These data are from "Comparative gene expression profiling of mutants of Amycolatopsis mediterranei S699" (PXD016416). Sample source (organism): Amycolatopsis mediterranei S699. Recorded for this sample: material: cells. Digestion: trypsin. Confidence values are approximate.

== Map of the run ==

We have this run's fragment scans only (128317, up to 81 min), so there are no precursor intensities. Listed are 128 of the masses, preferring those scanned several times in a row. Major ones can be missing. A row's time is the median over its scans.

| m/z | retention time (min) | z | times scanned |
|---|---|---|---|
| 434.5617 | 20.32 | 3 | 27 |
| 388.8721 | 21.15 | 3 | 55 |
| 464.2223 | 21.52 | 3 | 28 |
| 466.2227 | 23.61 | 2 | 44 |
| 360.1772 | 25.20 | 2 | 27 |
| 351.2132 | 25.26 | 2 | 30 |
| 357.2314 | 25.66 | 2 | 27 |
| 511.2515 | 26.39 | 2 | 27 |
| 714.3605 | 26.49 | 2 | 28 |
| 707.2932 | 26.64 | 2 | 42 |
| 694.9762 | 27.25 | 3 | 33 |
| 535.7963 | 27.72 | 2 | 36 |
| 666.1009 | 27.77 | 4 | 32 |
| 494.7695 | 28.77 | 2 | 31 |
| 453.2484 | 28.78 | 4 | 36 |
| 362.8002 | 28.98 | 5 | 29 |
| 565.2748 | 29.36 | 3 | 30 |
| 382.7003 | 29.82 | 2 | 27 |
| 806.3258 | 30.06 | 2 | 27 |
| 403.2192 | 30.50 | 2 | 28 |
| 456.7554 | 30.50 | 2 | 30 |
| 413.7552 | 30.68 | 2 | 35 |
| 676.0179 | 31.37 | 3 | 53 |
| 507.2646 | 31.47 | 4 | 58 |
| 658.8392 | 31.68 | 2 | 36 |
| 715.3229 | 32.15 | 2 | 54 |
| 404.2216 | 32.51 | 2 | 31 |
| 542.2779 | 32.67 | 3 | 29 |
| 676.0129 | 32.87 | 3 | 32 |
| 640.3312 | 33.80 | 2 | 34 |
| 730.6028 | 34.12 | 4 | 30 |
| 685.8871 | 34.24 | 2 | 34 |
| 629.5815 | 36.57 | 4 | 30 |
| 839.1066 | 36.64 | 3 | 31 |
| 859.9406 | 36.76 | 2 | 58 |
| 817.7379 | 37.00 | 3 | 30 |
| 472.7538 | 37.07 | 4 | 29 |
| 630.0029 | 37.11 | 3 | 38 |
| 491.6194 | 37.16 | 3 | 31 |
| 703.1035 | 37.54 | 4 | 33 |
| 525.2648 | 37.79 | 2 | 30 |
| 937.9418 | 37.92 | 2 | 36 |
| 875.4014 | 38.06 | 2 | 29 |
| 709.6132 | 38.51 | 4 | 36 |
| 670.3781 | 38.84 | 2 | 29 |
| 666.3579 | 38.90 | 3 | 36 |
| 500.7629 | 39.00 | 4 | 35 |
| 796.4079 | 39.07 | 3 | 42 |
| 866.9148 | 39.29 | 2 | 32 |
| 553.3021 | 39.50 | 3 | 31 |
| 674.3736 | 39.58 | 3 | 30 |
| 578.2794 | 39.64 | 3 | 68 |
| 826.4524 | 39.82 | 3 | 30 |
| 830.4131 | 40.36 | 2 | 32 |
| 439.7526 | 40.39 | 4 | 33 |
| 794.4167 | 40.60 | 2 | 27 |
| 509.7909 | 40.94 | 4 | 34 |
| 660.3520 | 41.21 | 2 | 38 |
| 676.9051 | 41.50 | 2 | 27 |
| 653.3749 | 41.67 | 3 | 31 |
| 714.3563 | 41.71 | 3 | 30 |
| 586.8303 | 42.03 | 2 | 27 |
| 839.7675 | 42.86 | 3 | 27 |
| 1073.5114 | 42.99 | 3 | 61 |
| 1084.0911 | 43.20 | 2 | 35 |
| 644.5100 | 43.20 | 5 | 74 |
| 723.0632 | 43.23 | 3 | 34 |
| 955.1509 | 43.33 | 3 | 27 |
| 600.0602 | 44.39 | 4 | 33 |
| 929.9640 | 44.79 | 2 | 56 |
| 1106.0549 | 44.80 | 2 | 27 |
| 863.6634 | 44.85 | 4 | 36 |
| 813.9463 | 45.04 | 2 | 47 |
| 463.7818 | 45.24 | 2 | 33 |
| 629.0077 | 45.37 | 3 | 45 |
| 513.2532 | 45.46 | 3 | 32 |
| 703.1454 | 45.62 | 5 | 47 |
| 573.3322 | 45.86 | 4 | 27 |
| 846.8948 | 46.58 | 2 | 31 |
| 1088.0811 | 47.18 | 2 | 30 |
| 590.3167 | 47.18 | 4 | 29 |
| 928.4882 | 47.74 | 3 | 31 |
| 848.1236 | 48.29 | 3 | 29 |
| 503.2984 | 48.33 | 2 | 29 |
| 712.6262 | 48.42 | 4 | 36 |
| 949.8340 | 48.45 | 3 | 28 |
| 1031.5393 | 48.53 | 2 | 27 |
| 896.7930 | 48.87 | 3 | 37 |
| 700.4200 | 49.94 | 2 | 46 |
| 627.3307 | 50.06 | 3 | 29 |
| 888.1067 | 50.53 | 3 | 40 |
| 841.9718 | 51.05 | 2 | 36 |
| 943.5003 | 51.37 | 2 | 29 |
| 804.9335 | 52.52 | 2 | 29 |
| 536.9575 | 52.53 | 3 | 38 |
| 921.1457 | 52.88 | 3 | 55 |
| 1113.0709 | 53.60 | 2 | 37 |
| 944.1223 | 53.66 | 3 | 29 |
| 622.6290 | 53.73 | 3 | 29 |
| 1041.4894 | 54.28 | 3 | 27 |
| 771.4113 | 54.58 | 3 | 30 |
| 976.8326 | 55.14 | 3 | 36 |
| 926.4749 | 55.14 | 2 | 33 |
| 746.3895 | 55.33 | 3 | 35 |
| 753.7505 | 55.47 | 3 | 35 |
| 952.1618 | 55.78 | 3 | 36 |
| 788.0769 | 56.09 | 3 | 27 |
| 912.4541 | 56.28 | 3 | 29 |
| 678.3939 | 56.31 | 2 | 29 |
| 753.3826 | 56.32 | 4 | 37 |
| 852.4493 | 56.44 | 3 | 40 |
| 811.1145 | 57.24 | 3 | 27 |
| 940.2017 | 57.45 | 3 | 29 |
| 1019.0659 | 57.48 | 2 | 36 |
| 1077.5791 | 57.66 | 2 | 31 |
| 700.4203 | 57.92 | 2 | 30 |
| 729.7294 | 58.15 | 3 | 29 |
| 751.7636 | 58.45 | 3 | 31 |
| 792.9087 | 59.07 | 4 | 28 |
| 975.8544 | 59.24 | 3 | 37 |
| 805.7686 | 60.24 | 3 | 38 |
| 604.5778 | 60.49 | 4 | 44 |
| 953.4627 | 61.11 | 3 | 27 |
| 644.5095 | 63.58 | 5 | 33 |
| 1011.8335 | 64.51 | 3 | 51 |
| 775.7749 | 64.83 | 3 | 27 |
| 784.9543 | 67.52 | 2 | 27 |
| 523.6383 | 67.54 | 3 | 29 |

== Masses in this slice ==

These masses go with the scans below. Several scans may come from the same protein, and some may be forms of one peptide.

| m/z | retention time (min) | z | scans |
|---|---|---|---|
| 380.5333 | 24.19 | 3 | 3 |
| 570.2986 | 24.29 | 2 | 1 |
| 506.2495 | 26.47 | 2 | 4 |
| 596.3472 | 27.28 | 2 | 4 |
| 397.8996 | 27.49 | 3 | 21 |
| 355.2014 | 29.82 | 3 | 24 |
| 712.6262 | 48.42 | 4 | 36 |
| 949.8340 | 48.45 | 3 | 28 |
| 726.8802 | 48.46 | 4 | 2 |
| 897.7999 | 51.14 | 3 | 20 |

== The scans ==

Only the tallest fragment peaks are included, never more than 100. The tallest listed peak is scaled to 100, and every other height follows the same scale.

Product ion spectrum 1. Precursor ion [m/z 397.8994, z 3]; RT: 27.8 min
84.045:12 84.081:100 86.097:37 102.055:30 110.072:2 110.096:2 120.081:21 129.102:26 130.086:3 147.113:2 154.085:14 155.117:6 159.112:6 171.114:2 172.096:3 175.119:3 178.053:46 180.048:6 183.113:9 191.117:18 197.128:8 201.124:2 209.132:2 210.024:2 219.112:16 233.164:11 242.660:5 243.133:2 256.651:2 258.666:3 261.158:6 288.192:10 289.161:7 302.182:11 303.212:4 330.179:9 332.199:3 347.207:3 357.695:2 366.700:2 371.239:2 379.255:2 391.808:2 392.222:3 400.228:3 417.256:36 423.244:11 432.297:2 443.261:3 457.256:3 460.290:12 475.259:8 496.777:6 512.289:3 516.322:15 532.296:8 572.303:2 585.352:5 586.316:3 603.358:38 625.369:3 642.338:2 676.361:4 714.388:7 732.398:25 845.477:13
Call: KAFLESVNRK
Assignment confidence: 0.99
Protein: Dipeptide/oligopeptide ABC transporter periplasmic protein (RAM_41245, A0A9R0P5V1)
What each peak is: Imm-E-H2O at 84.045, Imm-K-NH3 at 84.081, Imm-L/I at 86.097, Imm-E at 102.055, Imm-F at 120.081, y1-H2O at 129.102, y1-NH3 at 130.086, y1 at 147.113, b2-NH3 at 183.113, internal-AF-CO at 191.117, y3++ at 209.132, internal-AF at 219.112, internal-FL-CO at 233.164, internal-LE at 243.133, y4++ at 258.666, internal-FL at 261.158, y5++ at 302.182, y2 at 303.212, b3-NH3 at 330.179, b3 at 347.207, y6-H2O++ at 357.695, y6++ at 366.700, parent-NH3+++ at 392.222, y3-NH3 at 400.228, y3 at 417.256, y7++ at 423.244, a4 at 432.297, b4-NH3 at 443.261, b4 at 460.290, y8++ at 496.777, y4 at 516.322, y9++ at 532.296, b5-NH3 at 572.303, y5-H2O at 585.352, y5 at 603.358, b6 at 676.361, y6-H2O at 714.388, y6 at 732.398, y7 at 845.477

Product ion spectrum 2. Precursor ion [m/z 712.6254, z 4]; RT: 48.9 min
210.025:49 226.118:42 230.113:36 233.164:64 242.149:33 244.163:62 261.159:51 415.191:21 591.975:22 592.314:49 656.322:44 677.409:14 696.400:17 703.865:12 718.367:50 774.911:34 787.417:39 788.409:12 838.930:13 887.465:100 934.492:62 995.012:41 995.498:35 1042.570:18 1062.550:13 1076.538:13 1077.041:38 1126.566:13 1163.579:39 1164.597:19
Call: GLAAQGVVYGSAPQLTYEHLDLNFKR
Assignment confidence: 0.90
Protein: Dipeptide/oligopeptide ABC transporter periplasmic protein (RAM_41245, A0A9R0P5V1)
What each peak is: b3 at 242.149, y14+++ at 591.975, y5 at 677.409, b8 at 696.400, y11++ at 718.367, y12++ at 774.911, y13++ at 838.930, y14++ at 887.465, y17++ at 995.012, y8 at 1042.570, y18++ at 1076.538, b21-H2O++ at 1077.041

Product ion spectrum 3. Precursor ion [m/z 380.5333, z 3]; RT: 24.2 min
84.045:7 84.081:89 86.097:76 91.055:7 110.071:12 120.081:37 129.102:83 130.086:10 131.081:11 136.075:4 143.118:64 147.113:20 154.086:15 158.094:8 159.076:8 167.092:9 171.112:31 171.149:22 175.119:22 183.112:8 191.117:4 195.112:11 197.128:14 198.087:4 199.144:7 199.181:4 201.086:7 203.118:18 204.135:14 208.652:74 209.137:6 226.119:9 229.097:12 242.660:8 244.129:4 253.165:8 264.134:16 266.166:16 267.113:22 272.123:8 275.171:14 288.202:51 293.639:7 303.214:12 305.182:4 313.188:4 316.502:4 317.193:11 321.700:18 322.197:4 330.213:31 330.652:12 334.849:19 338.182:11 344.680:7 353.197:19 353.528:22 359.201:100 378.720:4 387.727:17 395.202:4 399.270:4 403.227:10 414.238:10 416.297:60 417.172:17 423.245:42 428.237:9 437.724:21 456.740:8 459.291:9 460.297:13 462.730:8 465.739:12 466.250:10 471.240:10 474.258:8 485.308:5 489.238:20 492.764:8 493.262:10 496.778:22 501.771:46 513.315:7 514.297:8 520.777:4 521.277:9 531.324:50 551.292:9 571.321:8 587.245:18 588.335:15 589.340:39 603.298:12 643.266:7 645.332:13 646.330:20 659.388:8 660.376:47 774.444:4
Call: M[Oxidation]FADKDLRK
Assignment confidence: 0.99
Protein: Dipeptide/oligopeptide ABC transporter periplasmic protein (RAM_41245, A0A9R0P5V1)
What each peak is: Imm-K-NH3 at 84.081, Imm-L/I at 86.097, Imm-F at 120.081, y1-H2O at 129.102, y1-NH3 at 130.086, y1 at 147.113, y3++ at 208.652, y4++ at 266.166, a2 at 267.113, y2 at 303.214, y5-NH3++ at 321.700, y5++ at 330.213, parent-CH4SO+++ at 359.201, y6-H2O++ at 378.720, y6++ at 387.727, y3-NH3 at 399.270, y7-H2O++ at 414.238, y3 at 416.297, y7++ at 423.245, y8++ at 496.778, y4-H2O at 513.315, y4-NH3 at 514.297, y4 at 531.324, y6 at 774.444

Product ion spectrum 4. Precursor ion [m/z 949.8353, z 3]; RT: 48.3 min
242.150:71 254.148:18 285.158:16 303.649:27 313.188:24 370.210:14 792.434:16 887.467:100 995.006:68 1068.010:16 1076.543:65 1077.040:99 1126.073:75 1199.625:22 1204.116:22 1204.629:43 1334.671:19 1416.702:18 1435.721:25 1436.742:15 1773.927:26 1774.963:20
The same neutral mass as scan 2, at another charge. Recurring here: scan 2's b3, y14++, y17++ and y18++.
Call: GLAAQGVVYGSAPQLTYEHLDLNFKR
Assignment confidence: 0.90
Protein: Dipeptide/oligopeptide ABC transporter periplasmic protein (RAM_41245, A0A9R0P5V1)
What each peak is: b3 at 242.150, internal-QGV at 285.158, b4 at 313.188, y6 at 792.434, y14++ at 887.467, y17++ at 995.006, y18++ at 1076.543, b21-H2O++ at 1077.040, y19++ at 1126.073, b23++ at 1199.625, y21++ at 1204.116, y10 at 1334.671, y11 at 1435.721, y14 at 1773.927

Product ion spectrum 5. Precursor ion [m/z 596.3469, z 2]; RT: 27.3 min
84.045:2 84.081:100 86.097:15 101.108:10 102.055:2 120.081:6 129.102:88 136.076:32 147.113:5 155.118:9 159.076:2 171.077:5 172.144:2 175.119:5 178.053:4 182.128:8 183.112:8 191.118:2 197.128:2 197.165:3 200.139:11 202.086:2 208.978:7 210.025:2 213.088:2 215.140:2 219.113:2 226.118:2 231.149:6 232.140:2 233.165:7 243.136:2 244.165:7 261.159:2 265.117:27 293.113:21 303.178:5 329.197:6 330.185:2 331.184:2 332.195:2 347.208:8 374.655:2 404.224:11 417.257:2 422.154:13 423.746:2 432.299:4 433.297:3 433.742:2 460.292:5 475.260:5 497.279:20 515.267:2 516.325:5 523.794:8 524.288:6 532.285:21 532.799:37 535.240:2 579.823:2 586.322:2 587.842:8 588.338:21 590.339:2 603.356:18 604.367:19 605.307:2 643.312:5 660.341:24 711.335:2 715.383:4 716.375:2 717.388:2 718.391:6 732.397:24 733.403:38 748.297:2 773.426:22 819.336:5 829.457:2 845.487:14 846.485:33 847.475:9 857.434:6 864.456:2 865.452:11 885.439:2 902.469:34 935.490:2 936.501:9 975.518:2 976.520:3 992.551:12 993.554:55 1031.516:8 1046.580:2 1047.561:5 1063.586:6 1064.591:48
Same neutral mass as scan 1, at another charge and at about the same time. Shared peaks include scan 1's b3, b4, y1, y3, y4, y5, y6 and y7.
Call: KAFLESVNRK
Assignment confidence: 0.99
Protein: Dipeptide/oligopeptide ABC transporter periplasmic protein (RAM_41245, A0A9R0P5V1)
What each peak is: Imm-E-H2O at 84.045, Imm-K-NH3 at 84.081, Imm-L/I at 86.097, a1 at 101.108, Imm-E at 102.055, Imm-F at 120.081, y1-H2O at 129.102, y1 at 147.113, a2 at 172.144, b2-H2O at 182.128, b2-NH3 at 183.112, b2 at 200.139, b3-H2O at 329.197, b3-NH3 at 330.185, b3 at 347.208, y3 at 417.257, a4 at 432.299, b4 at 460.292, y4 at 516.325, y5 at 603.356, y6 at 732.397, y7 at 845.487, y8-NH3 at 975.518, y8-NH3 M+1 at 976.520, y8 at 992.551, y9 at 1063.586

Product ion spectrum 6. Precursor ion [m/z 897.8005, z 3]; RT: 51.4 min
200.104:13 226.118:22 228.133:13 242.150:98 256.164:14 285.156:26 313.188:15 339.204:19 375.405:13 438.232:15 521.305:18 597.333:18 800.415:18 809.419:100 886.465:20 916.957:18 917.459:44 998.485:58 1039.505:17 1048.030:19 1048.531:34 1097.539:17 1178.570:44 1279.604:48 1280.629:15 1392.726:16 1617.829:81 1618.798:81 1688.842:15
Against scan 2, the neutral mass is about 156.09 Da lighter. Shared peaks include that scan's b3. Moved by the same mass, divided by the ion's charge: scan 2's y5 to 521.305 (y4 here), y8 to 886.465 (y7 here), y14++ to 809.419 (y13++ here), y17++ to 916.957 (y16++ here), y18++ to 998.485 (y17++ here).
Call: GLAAQGVVYGSAPQLTYEHLDLNFK
Assignment confidence: 0.90
Protein: Dipeptide/oligopeptide ABC transporter periplasmic protein (RAM_41245, A0A9R0P5V1)
What each peak is: internal-AQ at 200.104, internal-PQ at 226.118, internal-LN at 228.133, b3 at 242.150, internal-LAA at 256.164, internal-QGV at 285.156, b4 at 313.188, internal-PQL at 339.204, y4 at 521.305, b7 at 597.333, y13-H2O++ at 800.415, y13++ at 809.419, y7 at 886.465, y16++ at 916.957, y17++ at 998.485, y18-NH3++ at 1039.505, y18++ at 1048.030, y18++ M+1 at 1048.531, y9 at 1178.570, y11 at 1392.726, y13 at 1617.829, y14 at 1688.842

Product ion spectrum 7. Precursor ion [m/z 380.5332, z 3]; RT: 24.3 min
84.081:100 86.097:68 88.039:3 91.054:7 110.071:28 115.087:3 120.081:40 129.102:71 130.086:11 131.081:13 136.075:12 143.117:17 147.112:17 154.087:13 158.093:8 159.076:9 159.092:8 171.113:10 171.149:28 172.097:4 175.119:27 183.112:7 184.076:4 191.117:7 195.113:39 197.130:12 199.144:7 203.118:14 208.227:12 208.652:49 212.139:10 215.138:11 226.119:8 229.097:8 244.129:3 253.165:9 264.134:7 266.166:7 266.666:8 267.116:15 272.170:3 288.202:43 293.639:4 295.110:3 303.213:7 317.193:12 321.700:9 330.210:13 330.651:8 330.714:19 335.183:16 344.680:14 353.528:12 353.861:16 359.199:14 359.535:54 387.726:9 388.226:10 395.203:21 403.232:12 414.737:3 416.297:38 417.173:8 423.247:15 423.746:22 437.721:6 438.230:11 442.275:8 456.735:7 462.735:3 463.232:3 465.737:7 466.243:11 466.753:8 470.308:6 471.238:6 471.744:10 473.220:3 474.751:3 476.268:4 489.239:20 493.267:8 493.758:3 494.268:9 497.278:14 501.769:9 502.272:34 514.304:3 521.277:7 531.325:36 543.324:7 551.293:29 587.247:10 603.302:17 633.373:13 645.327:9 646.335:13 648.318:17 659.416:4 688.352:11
The same precursor as scan 3 and at about the same time. Recurring here: that scan's y2, y3, y3++, y4, y4++, y5++, y6++ and y7++.
Call: M[Oxidation]FADKDLRK
Assignment confidence: 0.99
Protein: Dipeptide/oligopeptide ABC transporter periplasmic protein (RAM_41245, A0A9R0P5V1)
What each peak is: Imm-K-NH3 at 84.081, Imm-L/I at 86.097, Imm-D at 88.039, Imm-F at 120.081, y1-H2O at 129.102, y1-NH3 at 130.086, y1 at 147.112, y3++ at 208.652, y4++ at 266.166, a2 at 267.116, b2 at 295.110, y2 at 303.213, y5-NH3++ at 321.700, y5++ at 330.210, parent-CH4SO+++ at 359.199, y6++ at 387.726, y3 at 416.297, b4-CH4SO at 417.173, y7++ at 423.247, y4 at 531.325, y5 at 659.416

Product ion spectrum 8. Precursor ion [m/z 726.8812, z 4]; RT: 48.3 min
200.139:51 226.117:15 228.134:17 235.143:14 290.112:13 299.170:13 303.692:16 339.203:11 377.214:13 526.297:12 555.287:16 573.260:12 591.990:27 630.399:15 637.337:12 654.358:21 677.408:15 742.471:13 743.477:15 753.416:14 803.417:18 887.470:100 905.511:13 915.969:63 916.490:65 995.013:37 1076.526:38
Call: [Carbamidomethyl]-GLAAQGVVYGSAPQLTYEHLDLNFKR
Assignment confidence: 0.35
Protein: Dipeptide/oligopeptide ABC transporter periplasmic protein (RAM_41245, A0A9R0P5V1), if the peptide is right
What each peak is: a2 at 200.139, internal-PQ at 226.117, b2 at 228.134, b3 at 299.170, y5++ at 339.203, b6 at 555.287, y14+++ at 591.990, b7-NH3 at 637.337, b7 at 654.358, y5 at 677.408, b8 at 753.416, y14++ at 887.470, y7 at 905.511, b9 at 916.490, y17++ at 995.013, y18++ at 1076.526

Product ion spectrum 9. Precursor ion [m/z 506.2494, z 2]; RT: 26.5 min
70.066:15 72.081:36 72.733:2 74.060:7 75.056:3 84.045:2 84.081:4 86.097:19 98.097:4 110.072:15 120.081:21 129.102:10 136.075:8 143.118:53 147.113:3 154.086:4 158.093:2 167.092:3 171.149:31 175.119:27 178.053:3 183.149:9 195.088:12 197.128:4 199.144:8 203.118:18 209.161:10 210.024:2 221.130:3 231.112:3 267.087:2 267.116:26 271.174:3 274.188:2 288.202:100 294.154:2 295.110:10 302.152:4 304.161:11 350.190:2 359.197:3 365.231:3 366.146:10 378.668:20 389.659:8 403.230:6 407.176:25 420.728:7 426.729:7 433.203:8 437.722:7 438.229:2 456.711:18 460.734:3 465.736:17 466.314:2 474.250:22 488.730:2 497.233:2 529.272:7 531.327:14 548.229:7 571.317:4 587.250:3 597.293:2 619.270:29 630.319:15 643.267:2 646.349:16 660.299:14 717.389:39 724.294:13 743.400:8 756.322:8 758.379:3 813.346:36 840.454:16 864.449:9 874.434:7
Relative to scan 7, this peptide measures about 128.09 Da lighter. The peaks in common include scan 7's b2. Shifted by that mass, divided by the ion's charge: that scan's y2 to 175.119 (y1 here), y3 to 288.202 (y2 here), y4 to 403.230 (y3 here), y5 to 531.327 (y4 here), y7++ to 359.197 (y6++ here).
Call: M[Oxidation]FADKDLR
Assignment confidence: 0.99
Protein: Dipeptide/oligopeptide ABC transporter periplasmic protein (RAM_41245, A0A9R0P5V1)
What each peak is: Imm-K-NH3 at 84.081, Imm-L/I at 86.097, Imm-F at 120.081, y1-NH3 at 158.093, y1 at 175.119, b2-CH4SO at 231.112, a2 at 267.116, y2-NH3 at 271.174, y2 at 288.202, b2 at 295.110, b3-CH4SO at 302.152, y6-H2O++ at 350.190, y6++ at 359.197, b3 at 366.146, y3 at 403.230, parent-CH4SO++ at 474.250, y4 at 531.327, y5 at 646.349, b6-CH4SO at 660.299, y6 at 717.389, b6 at 724.294, y7 at 864.449

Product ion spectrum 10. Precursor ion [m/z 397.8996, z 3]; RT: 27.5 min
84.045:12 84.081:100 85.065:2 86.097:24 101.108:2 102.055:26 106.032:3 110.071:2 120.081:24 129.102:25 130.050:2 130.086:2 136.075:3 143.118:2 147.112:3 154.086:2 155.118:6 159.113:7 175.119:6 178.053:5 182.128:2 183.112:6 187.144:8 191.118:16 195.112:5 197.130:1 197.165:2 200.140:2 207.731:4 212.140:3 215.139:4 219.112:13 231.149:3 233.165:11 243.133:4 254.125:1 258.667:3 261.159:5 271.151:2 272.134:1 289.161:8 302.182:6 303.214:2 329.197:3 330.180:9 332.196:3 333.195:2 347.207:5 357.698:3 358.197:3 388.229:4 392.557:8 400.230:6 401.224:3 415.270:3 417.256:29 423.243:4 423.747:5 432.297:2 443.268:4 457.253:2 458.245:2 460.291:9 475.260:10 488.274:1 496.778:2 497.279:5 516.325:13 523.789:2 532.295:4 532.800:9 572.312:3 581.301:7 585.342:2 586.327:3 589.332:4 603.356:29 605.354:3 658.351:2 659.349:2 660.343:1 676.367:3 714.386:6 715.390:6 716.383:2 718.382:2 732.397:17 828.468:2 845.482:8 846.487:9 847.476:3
Same precursor as scan 1 and at about the same time. Recurring here: that scan's y4++, y5, y5++, y6, y7, y7++, y8++ and y9++.
Call: KAFLESVNRK
Assignment confidence: 0.99
Protein: Dipeptide/oligopeptide ABC transporter periplasmic protein (RAM_41245, A0A9R0P5V1)
What each peak is: Imm-E-H2O at 84.045, Imm-K-NH3 at 84.081, Imm-L/I at 86.097, a1 at 101.108, Imm-E at 102.055, Imm-F at 120.081, y1-H2O at 129.102, y1-NH3 at 130.086, y1 at 147.112, b2-H2O at 182.128, b2-NH3 at 183.112, b2 at 200.140, y4++ at 258.667, y5++ at 302.182, y2 at 303.214, b3-H2O at 329.197, b3-NH3 at 330.180, internal-AFL at 332.196, b3 at 347.207, y6-H2O++ at 357.698, y3-NH3 at 400.230, y3 at 417.256, y7++ at 423.243, a4 at 432.297, b4-NH3 at 443.268, internal-SVNR at 457.253, b4 at 460.291, y8++ at 496.778, y4 at 516.325, y9-NH3++ at 523.789, y9++ at 532.295, b5-NH3 at 572.312, y5-H2O at 585.342, y5-NH3 at 586.327, b5 at 589.332, y5 at 603.356, b6-H2O at 658.351, b6 at 676.367, y6-H2O at 714.386, y6 at 732.397, y7 at 845.482

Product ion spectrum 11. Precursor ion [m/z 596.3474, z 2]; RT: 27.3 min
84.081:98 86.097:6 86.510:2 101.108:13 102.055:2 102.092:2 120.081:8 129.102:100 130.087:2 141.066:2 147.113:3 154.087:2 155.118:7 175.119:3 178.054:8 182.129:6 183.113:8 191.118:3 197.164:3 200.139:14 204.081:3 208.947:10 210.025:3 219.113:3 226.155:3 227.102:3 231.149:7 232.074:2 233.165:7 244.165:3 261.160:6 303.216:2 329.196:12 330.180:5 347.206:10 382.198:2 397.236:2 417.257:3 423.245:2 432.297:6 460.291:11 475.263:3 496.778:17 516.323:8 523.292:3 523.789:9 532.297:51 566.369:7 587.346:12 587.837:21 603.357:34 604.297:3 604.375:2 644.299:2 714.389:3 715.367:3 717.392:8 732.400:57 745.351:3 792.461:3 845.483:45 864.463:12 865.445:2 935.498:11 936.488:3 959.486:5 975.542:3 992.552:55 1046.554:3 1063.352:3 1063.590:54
Same precursor as scan 5 and at about the same time. Recurring here: that scan's y1, y3, y4, y5, y6, y7, y8 and y9.
Call: KAFLESVNRK
Assignment confidence: 0.99
Protein: Dipeptide/oligopeptide ABC transporter periplasmic protein (RAM_41245, A0A9R0P5V1)
What each peak is: Imm-K-NH3 at 84.081, Imm-L/I at 86.097, a1 at 101.108, Imm-E at 102.055, Imm-F at 120.081, y1-H2O at 129.102, y1-NH3 at 130.087, y1 at 147.113, b2-H2O at 182.129, b2-NH3 at 183.113, internal-AF-CO at 191.118, b2 at 200.139, internal-AF at 219.113, internal-FL-CO at 233.165, internal-FL at 261.160, y2 at 303.216, b3-H2O at 329.196, b3-NH3 at 330.180, b3 at 347.206, y3 at 417.257, y7++ at 423.245, a4 at 432.297, b4 at 460.291, y8++ at 496.778, y4 at 516.323, b9++ at 523.292, y9-NH3++ at 523.789, y9++ at 532.297, parent-NH3++ at 587.837, y5 at 603.357, y6-H2O at 714.389, y6-NH3 at 715.367, y6 at 732.400, y7 at 845.483, y8 at 992.552, y9-NH3 at 1046.554, y9 at 1063.590

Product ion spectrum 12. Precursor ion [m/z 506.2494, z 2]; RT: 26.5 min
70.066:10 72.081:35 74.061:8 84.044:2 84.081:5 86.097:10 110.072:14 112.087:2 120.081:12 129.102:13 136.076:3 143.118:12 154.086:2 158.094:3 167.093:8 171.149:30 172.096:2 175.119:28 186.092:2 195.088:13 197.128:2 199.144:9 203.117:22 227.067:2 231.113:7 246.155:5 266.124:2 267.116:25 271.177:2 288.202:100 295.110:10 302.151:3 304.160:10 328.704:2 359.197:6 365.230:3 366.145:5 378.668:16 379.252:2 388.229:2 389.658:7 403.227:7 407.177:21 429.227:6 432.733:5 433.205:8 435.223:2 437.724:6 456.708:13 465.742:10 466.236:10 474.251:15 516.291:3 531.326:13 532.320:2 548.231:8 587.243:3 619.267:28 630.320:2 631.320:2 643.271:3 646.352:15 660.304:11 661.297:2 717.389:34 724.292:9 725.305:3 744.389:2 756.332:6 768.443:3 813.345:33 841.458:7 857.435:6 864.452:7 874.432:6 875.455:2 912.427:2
Same precursor as scan 9 and at about the same time. Shared peaks include scan 9's y1, y2, y3, y4, y5, y6, y6++ and y7.
Call: M[Oxidation]FADKDLR
Assignment confidence: 0.99
Protein: Dipeptide/oligopeptide ABC transporter periplasmic protein (RAM_41245, A0A9R0P5V1)
What each peak is: Imm-K-NH3 at 84.081, Imm-L/I at 86.097, Imm-R-NH3 at 112.087, Imm-F at 120.081, y1-NH3 at 158.094, y1 at 175.119, b2-CH4SO at 231.113, a2 at 267.116, y2-NH3 at 271.177, y2 at 288.202, b2 at 295.110, b3-CH4SO at 302.151, y6++ at 359.197, b3 at 366.145, y3 at 403.227, y7++ at 432.733, parent-CH4SO++ at 474.251, y4 at 531.326, y5 at 646.352, y6 at 717.389, b6 at 724.292, y7 at 864.452

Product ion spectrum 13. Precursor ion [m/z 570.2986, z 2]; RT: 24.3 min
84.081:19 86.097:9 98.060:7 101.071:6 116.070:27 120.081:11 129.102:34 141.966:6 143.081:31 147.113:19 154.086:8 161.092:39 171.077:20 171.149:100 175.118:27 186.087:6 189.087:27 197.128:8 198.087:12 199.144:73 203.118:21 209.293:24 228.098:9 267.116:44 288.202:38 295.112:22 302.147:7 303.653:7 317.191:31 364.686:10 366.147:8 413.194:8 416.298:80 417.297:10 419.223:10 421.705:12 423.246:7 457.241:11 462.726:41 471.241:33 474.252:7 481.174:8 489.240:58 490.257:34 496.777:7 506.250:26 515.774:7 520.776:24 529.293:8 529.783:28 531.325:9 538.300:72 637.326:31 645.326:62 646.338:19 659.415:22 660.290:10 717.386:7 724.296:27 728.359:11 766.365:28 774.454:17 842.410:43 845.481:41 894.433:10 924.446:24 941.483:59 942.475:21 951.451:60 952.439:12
The same neutral mass as scan 3, at another charge and at about the same time. The peaks in common include scan 3's y1, y3, y4, y6, y7++ and y8++.
Call: M[Oxidation]FADKDLRK
Assignment confidence: 0.99
Protein: Dipeptide/oligopeptide ABC transporter periplasmic protein (RAM_41245, A0A9R0P5V1)
What each peak is: Imm-K-NH3 at 84.081, Imm-L/I at 86.097, Imm-F at 120.081, y1-H2O at 129.102, y1 at 147.113, a2 at 267.116, b2 at 295.112, b3-CH4SO at 302.147, b3 at 366.147, y3 at 416.298, y7++ at 423.246, b4 at 481.174, y8++ at 496.777, y4 at 531.325, parent-CH4SO++ at 538.300, y5 at 659.415, b6 at 724.296, y6 at 774.454, y7 at 845.481

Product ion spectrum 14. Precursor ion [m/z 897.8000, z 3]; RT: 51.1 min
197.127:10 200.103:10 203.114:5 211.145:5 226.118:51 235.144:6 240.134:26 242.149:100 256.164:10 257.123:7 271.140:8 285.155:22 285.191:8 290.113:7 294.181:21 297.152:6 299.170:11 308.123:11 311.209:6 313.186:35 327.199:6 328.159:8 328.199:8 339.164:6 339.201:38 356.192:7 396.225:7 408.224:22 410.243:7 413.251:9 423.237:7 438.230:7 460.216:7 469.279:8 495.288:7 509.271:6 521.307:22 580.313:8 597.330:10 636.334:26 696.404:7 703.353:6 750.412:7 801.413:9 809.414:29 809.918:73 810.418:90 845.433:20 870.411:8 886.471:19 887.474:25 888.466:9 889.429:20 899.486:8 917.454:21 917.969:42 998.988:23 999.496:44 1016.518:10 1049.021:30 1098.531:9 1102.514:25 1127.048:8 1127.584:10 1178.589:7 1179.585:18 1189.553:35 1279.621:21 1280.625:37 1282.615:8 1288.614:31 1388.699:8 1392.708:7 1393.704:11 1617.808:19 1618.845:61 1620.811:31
The same precursor as scan 6 and at about the same time. The peaks in common include that scan's b4, b7, y4, y7, y9, y11, y13 and y13++.
Call: GLAAQGVVYGSAPQLTYEHLDLNFK
Assignment confidence: 0.99
Protein: Dipeptide/oligopeptide ABC transporter periplasmic protein (RAM_41245, A0A9R0P5V1)
What each peak is: b3 at 242.149, internal-LAA at 256.164, internal-AQG at 257.123, internal-AAQ at 271.140, internal-QGV at 285.155, a4 at 285.191, internal-YGS-H2O at 290.113, y2 at 294.181, internal-APQ at 297.152, internal-YGS at 308.123, b4 at 313.186, internal-AAQG at 328.159, internal-PQL at 339.201, internal-AQGV at 356.192, y3 at 408.224, b5-H2O at 423.237, y4 at 521.307, b7-NH3 at 580.313, b7 at 597.330, y5 at 636.334, b8 at 696.404, y13++ at 809.414, y7 at 886.471, y9 at 1178.589, y10 at 1279.621, y11 at 1392.708, y11 M+1 at 1393.704, y13 at 1617.808

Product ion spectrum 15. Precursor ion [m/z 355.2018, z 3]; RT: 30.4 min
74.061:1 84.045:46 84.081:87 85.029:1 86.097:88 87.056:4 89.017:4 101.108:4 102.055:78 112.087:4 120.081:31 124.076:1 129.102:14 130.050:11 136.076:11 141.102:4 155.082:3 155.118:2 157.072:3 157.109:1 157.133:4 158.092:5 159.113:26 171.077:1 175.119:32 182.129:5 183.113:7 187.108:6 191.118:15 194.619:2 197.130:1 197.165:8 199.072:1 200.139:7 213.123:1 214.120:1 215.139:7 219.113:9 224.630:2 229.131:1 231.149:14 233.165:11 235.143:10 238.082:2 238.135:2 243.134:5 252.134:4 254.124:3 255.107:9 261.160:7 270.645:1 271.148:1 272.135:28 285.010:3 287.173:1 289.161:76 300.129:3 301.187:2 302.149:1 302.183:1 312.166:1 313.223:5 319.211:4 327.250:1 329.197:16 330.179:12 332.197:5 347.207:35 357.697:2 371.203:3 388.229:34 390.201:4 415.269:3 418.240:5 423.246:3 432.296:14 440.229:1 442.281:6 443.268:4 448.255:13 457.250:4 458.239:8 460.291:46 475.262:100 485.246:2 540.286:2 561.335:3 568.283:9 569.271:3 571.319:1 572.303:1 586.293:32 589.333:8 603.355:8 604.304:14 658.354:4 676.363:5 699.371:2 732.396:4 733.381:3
Relative to scan 1, this peptide measures about 128.09 Da lighter. Recurring here: that scan's b3, b4 and b6. Moved by the same mass, divided by the ion's charge: scan 1's y2 to 175.119 (y1 here), y3 to 289.161 (y2 here), y4 to 388.229 (y3 here), y4++ to 194.619 (y3++ here), y5 to 475.262 (y4 here).
Call: KAFLESVNR
Assignment confidence: 0.99
Protein: Dipeptide/oligopeptide ABC transporter periplasmic protein (RAM_41245, A0A9R0P5V1)
What each peak is: Imm-E-H2O at 84.045, Imm-K-NH3 at 84.081, Imm-L/I at 86.097, Imm-N at 87.056, a1 at 101.108, Imm-E at 102.055, Imm-R-NH3 at 112.087, Imm-F at 120.081, y1-H2O at 157.109, y1-NH3 at 158.092, internal-SV-CO at 159.113, y1 at 175.119, b2-H2O at 182.129, b2-NH3 at 183.113, internal-SV at 187.108, internal-AF-CO at 191.118, y3++ at 194.619, b2 at 200.139, internal-VN at 214.120, internal-LE-CO at 215.139, internal-AF at 219.113, y4-H2O++ at 229.131, internal-FL-CO at 233.165, y4++ at 238.135, internal-LE at 243.134, internal-FL at 261.160, y2-H2O at 271.148, y2-NH3 at 272.135, y2 at 289.161, a3 at 319.211, b3-H2O at 329.197, b3-NH3 at 330.179, internal-AFL at 332.197, b3 at 347.207, y3-NH3 at 371.203, y3 at 388.229, internal-FLE at 390.201, a4 at 432.296, b4-H2O at 442.281, b4-NH3 at 443.268, y4-H2O at 457.250, y4-NH3 at 458.239, b4 at 460.291, y4 at 475.262, a5 at 561.335, b5-H2O at 571.319, b5-NH3 at 572.303, y5-H2O at 586.293, b5 at 589.333, y5 at 604.304, b6-H2O at 658.354, b6 at 676.363, y6-H2O at 699.371

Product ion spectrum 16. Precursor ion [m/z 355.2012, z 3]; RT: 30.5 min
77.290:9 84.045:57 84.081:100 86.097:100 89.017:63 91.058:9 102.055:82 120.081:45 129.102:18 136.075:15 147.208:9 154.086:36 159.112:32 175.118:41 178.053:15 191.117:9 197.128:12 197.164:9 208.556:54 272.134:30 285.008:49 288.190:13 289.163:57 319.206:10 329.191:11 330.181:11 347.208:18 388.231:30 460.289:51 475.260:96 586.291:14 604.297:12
Same precursor as scan 15 and at about the same time. Shared peaks include scan 15's b3, b4, y1, y2, y3, y4 and y5.
Call: KAFLESVNR
Assignment confidence: 0.99
Protein: Dipeptide/oligopeptide ABC transporter periplasmic protein (RAM_41245, A0A9R0P5V1)
What each peak is: Imm-E-H2O at 84.045, Imm-K-NH3 at 84.081, Imm-L/I at 86.097, Imm-E at 102.055, Imm-F at 120.081, y1 at 175.118, y2-NH3 at 272.134, y2 at 289.163, b3-H2O at 329.191, b3-NH3 at 330.181, b3 at 347.208, y3 at 388.231, b4 at 460.289, y4 at 475.260, y5-H2O at 586.291, y5 at 604.297

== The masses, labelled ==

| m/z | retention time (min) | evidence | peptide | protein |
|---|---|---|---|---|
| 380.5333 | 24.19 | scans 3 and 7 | M[Oxidation]FADKDLRK | Dipeptide/oligopeptide ABC transporter periplasmic protein (A0A9R0P5V1) |
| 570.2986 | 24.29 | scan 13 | M[Oxidation]FADKDLRK | Dipeptide/oligopeptide ABC transporter periplasmic protein (A0A9R0P5V1) |
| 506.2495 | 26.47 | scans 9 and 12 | M[Oxidation]FADKDLR | Dipeptide/oligopeptide ABC transporter periplasmic protein (A0A9R0P5V1) |
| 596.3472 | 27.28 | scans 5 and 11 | KAFLESVNRK | Dipeptide/oligopeptide ABC transporter periplasmic protein (A0A9R0P5V1) |
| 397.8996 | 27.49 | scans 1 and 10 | KAFLESVNRK | Dipeptide/oligopeptide ABC transporter periplasmic protein (A0A9R0P5V1) |
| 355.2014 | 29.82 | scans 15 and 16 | KAFLESVNR | Dipeptide/oligopeptide ABC transporter periplasmic protein (A0A9R0P5V1) |
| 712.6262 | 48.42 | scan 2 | GLAAQGVVYGSAPQLTYEHLDLNFKR | Dipeptide/oligopeptide ABC transporter periplasmic protein (A0A9R0P5V1) |
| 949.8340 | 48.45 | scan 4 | GLAAQGVVYGSAPQLTYEHLDLNFKR | Dipeptide/oligopeptide ABC transporter periplasmic protein (A0A9R0P5V1) |
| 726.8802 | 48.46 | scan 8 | [Carbamidomethyl]-GLAAQGVVYGSAPQLTYEHLDLNFKR (only a guess) | Dipeptide/oligopeptide ABC transporter periplasmic protein (A0A9R0P5V1), if the peptide is right |
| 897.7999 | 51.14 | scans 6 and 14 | GLAAQGVVYGSAPQLTYEHLDLNFK | Dipeptide/oligopeptide ABC transporter periplasmic protein (A0A9R0P5V1) |

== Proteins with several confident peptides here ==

- Scans 1, 2, 3, 4, 5, 6, 7, 9, 10, 11, 12, 13, 14, 15 and 16: 6 peptides of Dipeptide/oligopeptide ABC transporter periplasmic protein (RAM_41245, A0A9R0P5V1). These scans cover residues 325-368 of its 594 residues. Scan 8 may belong here too.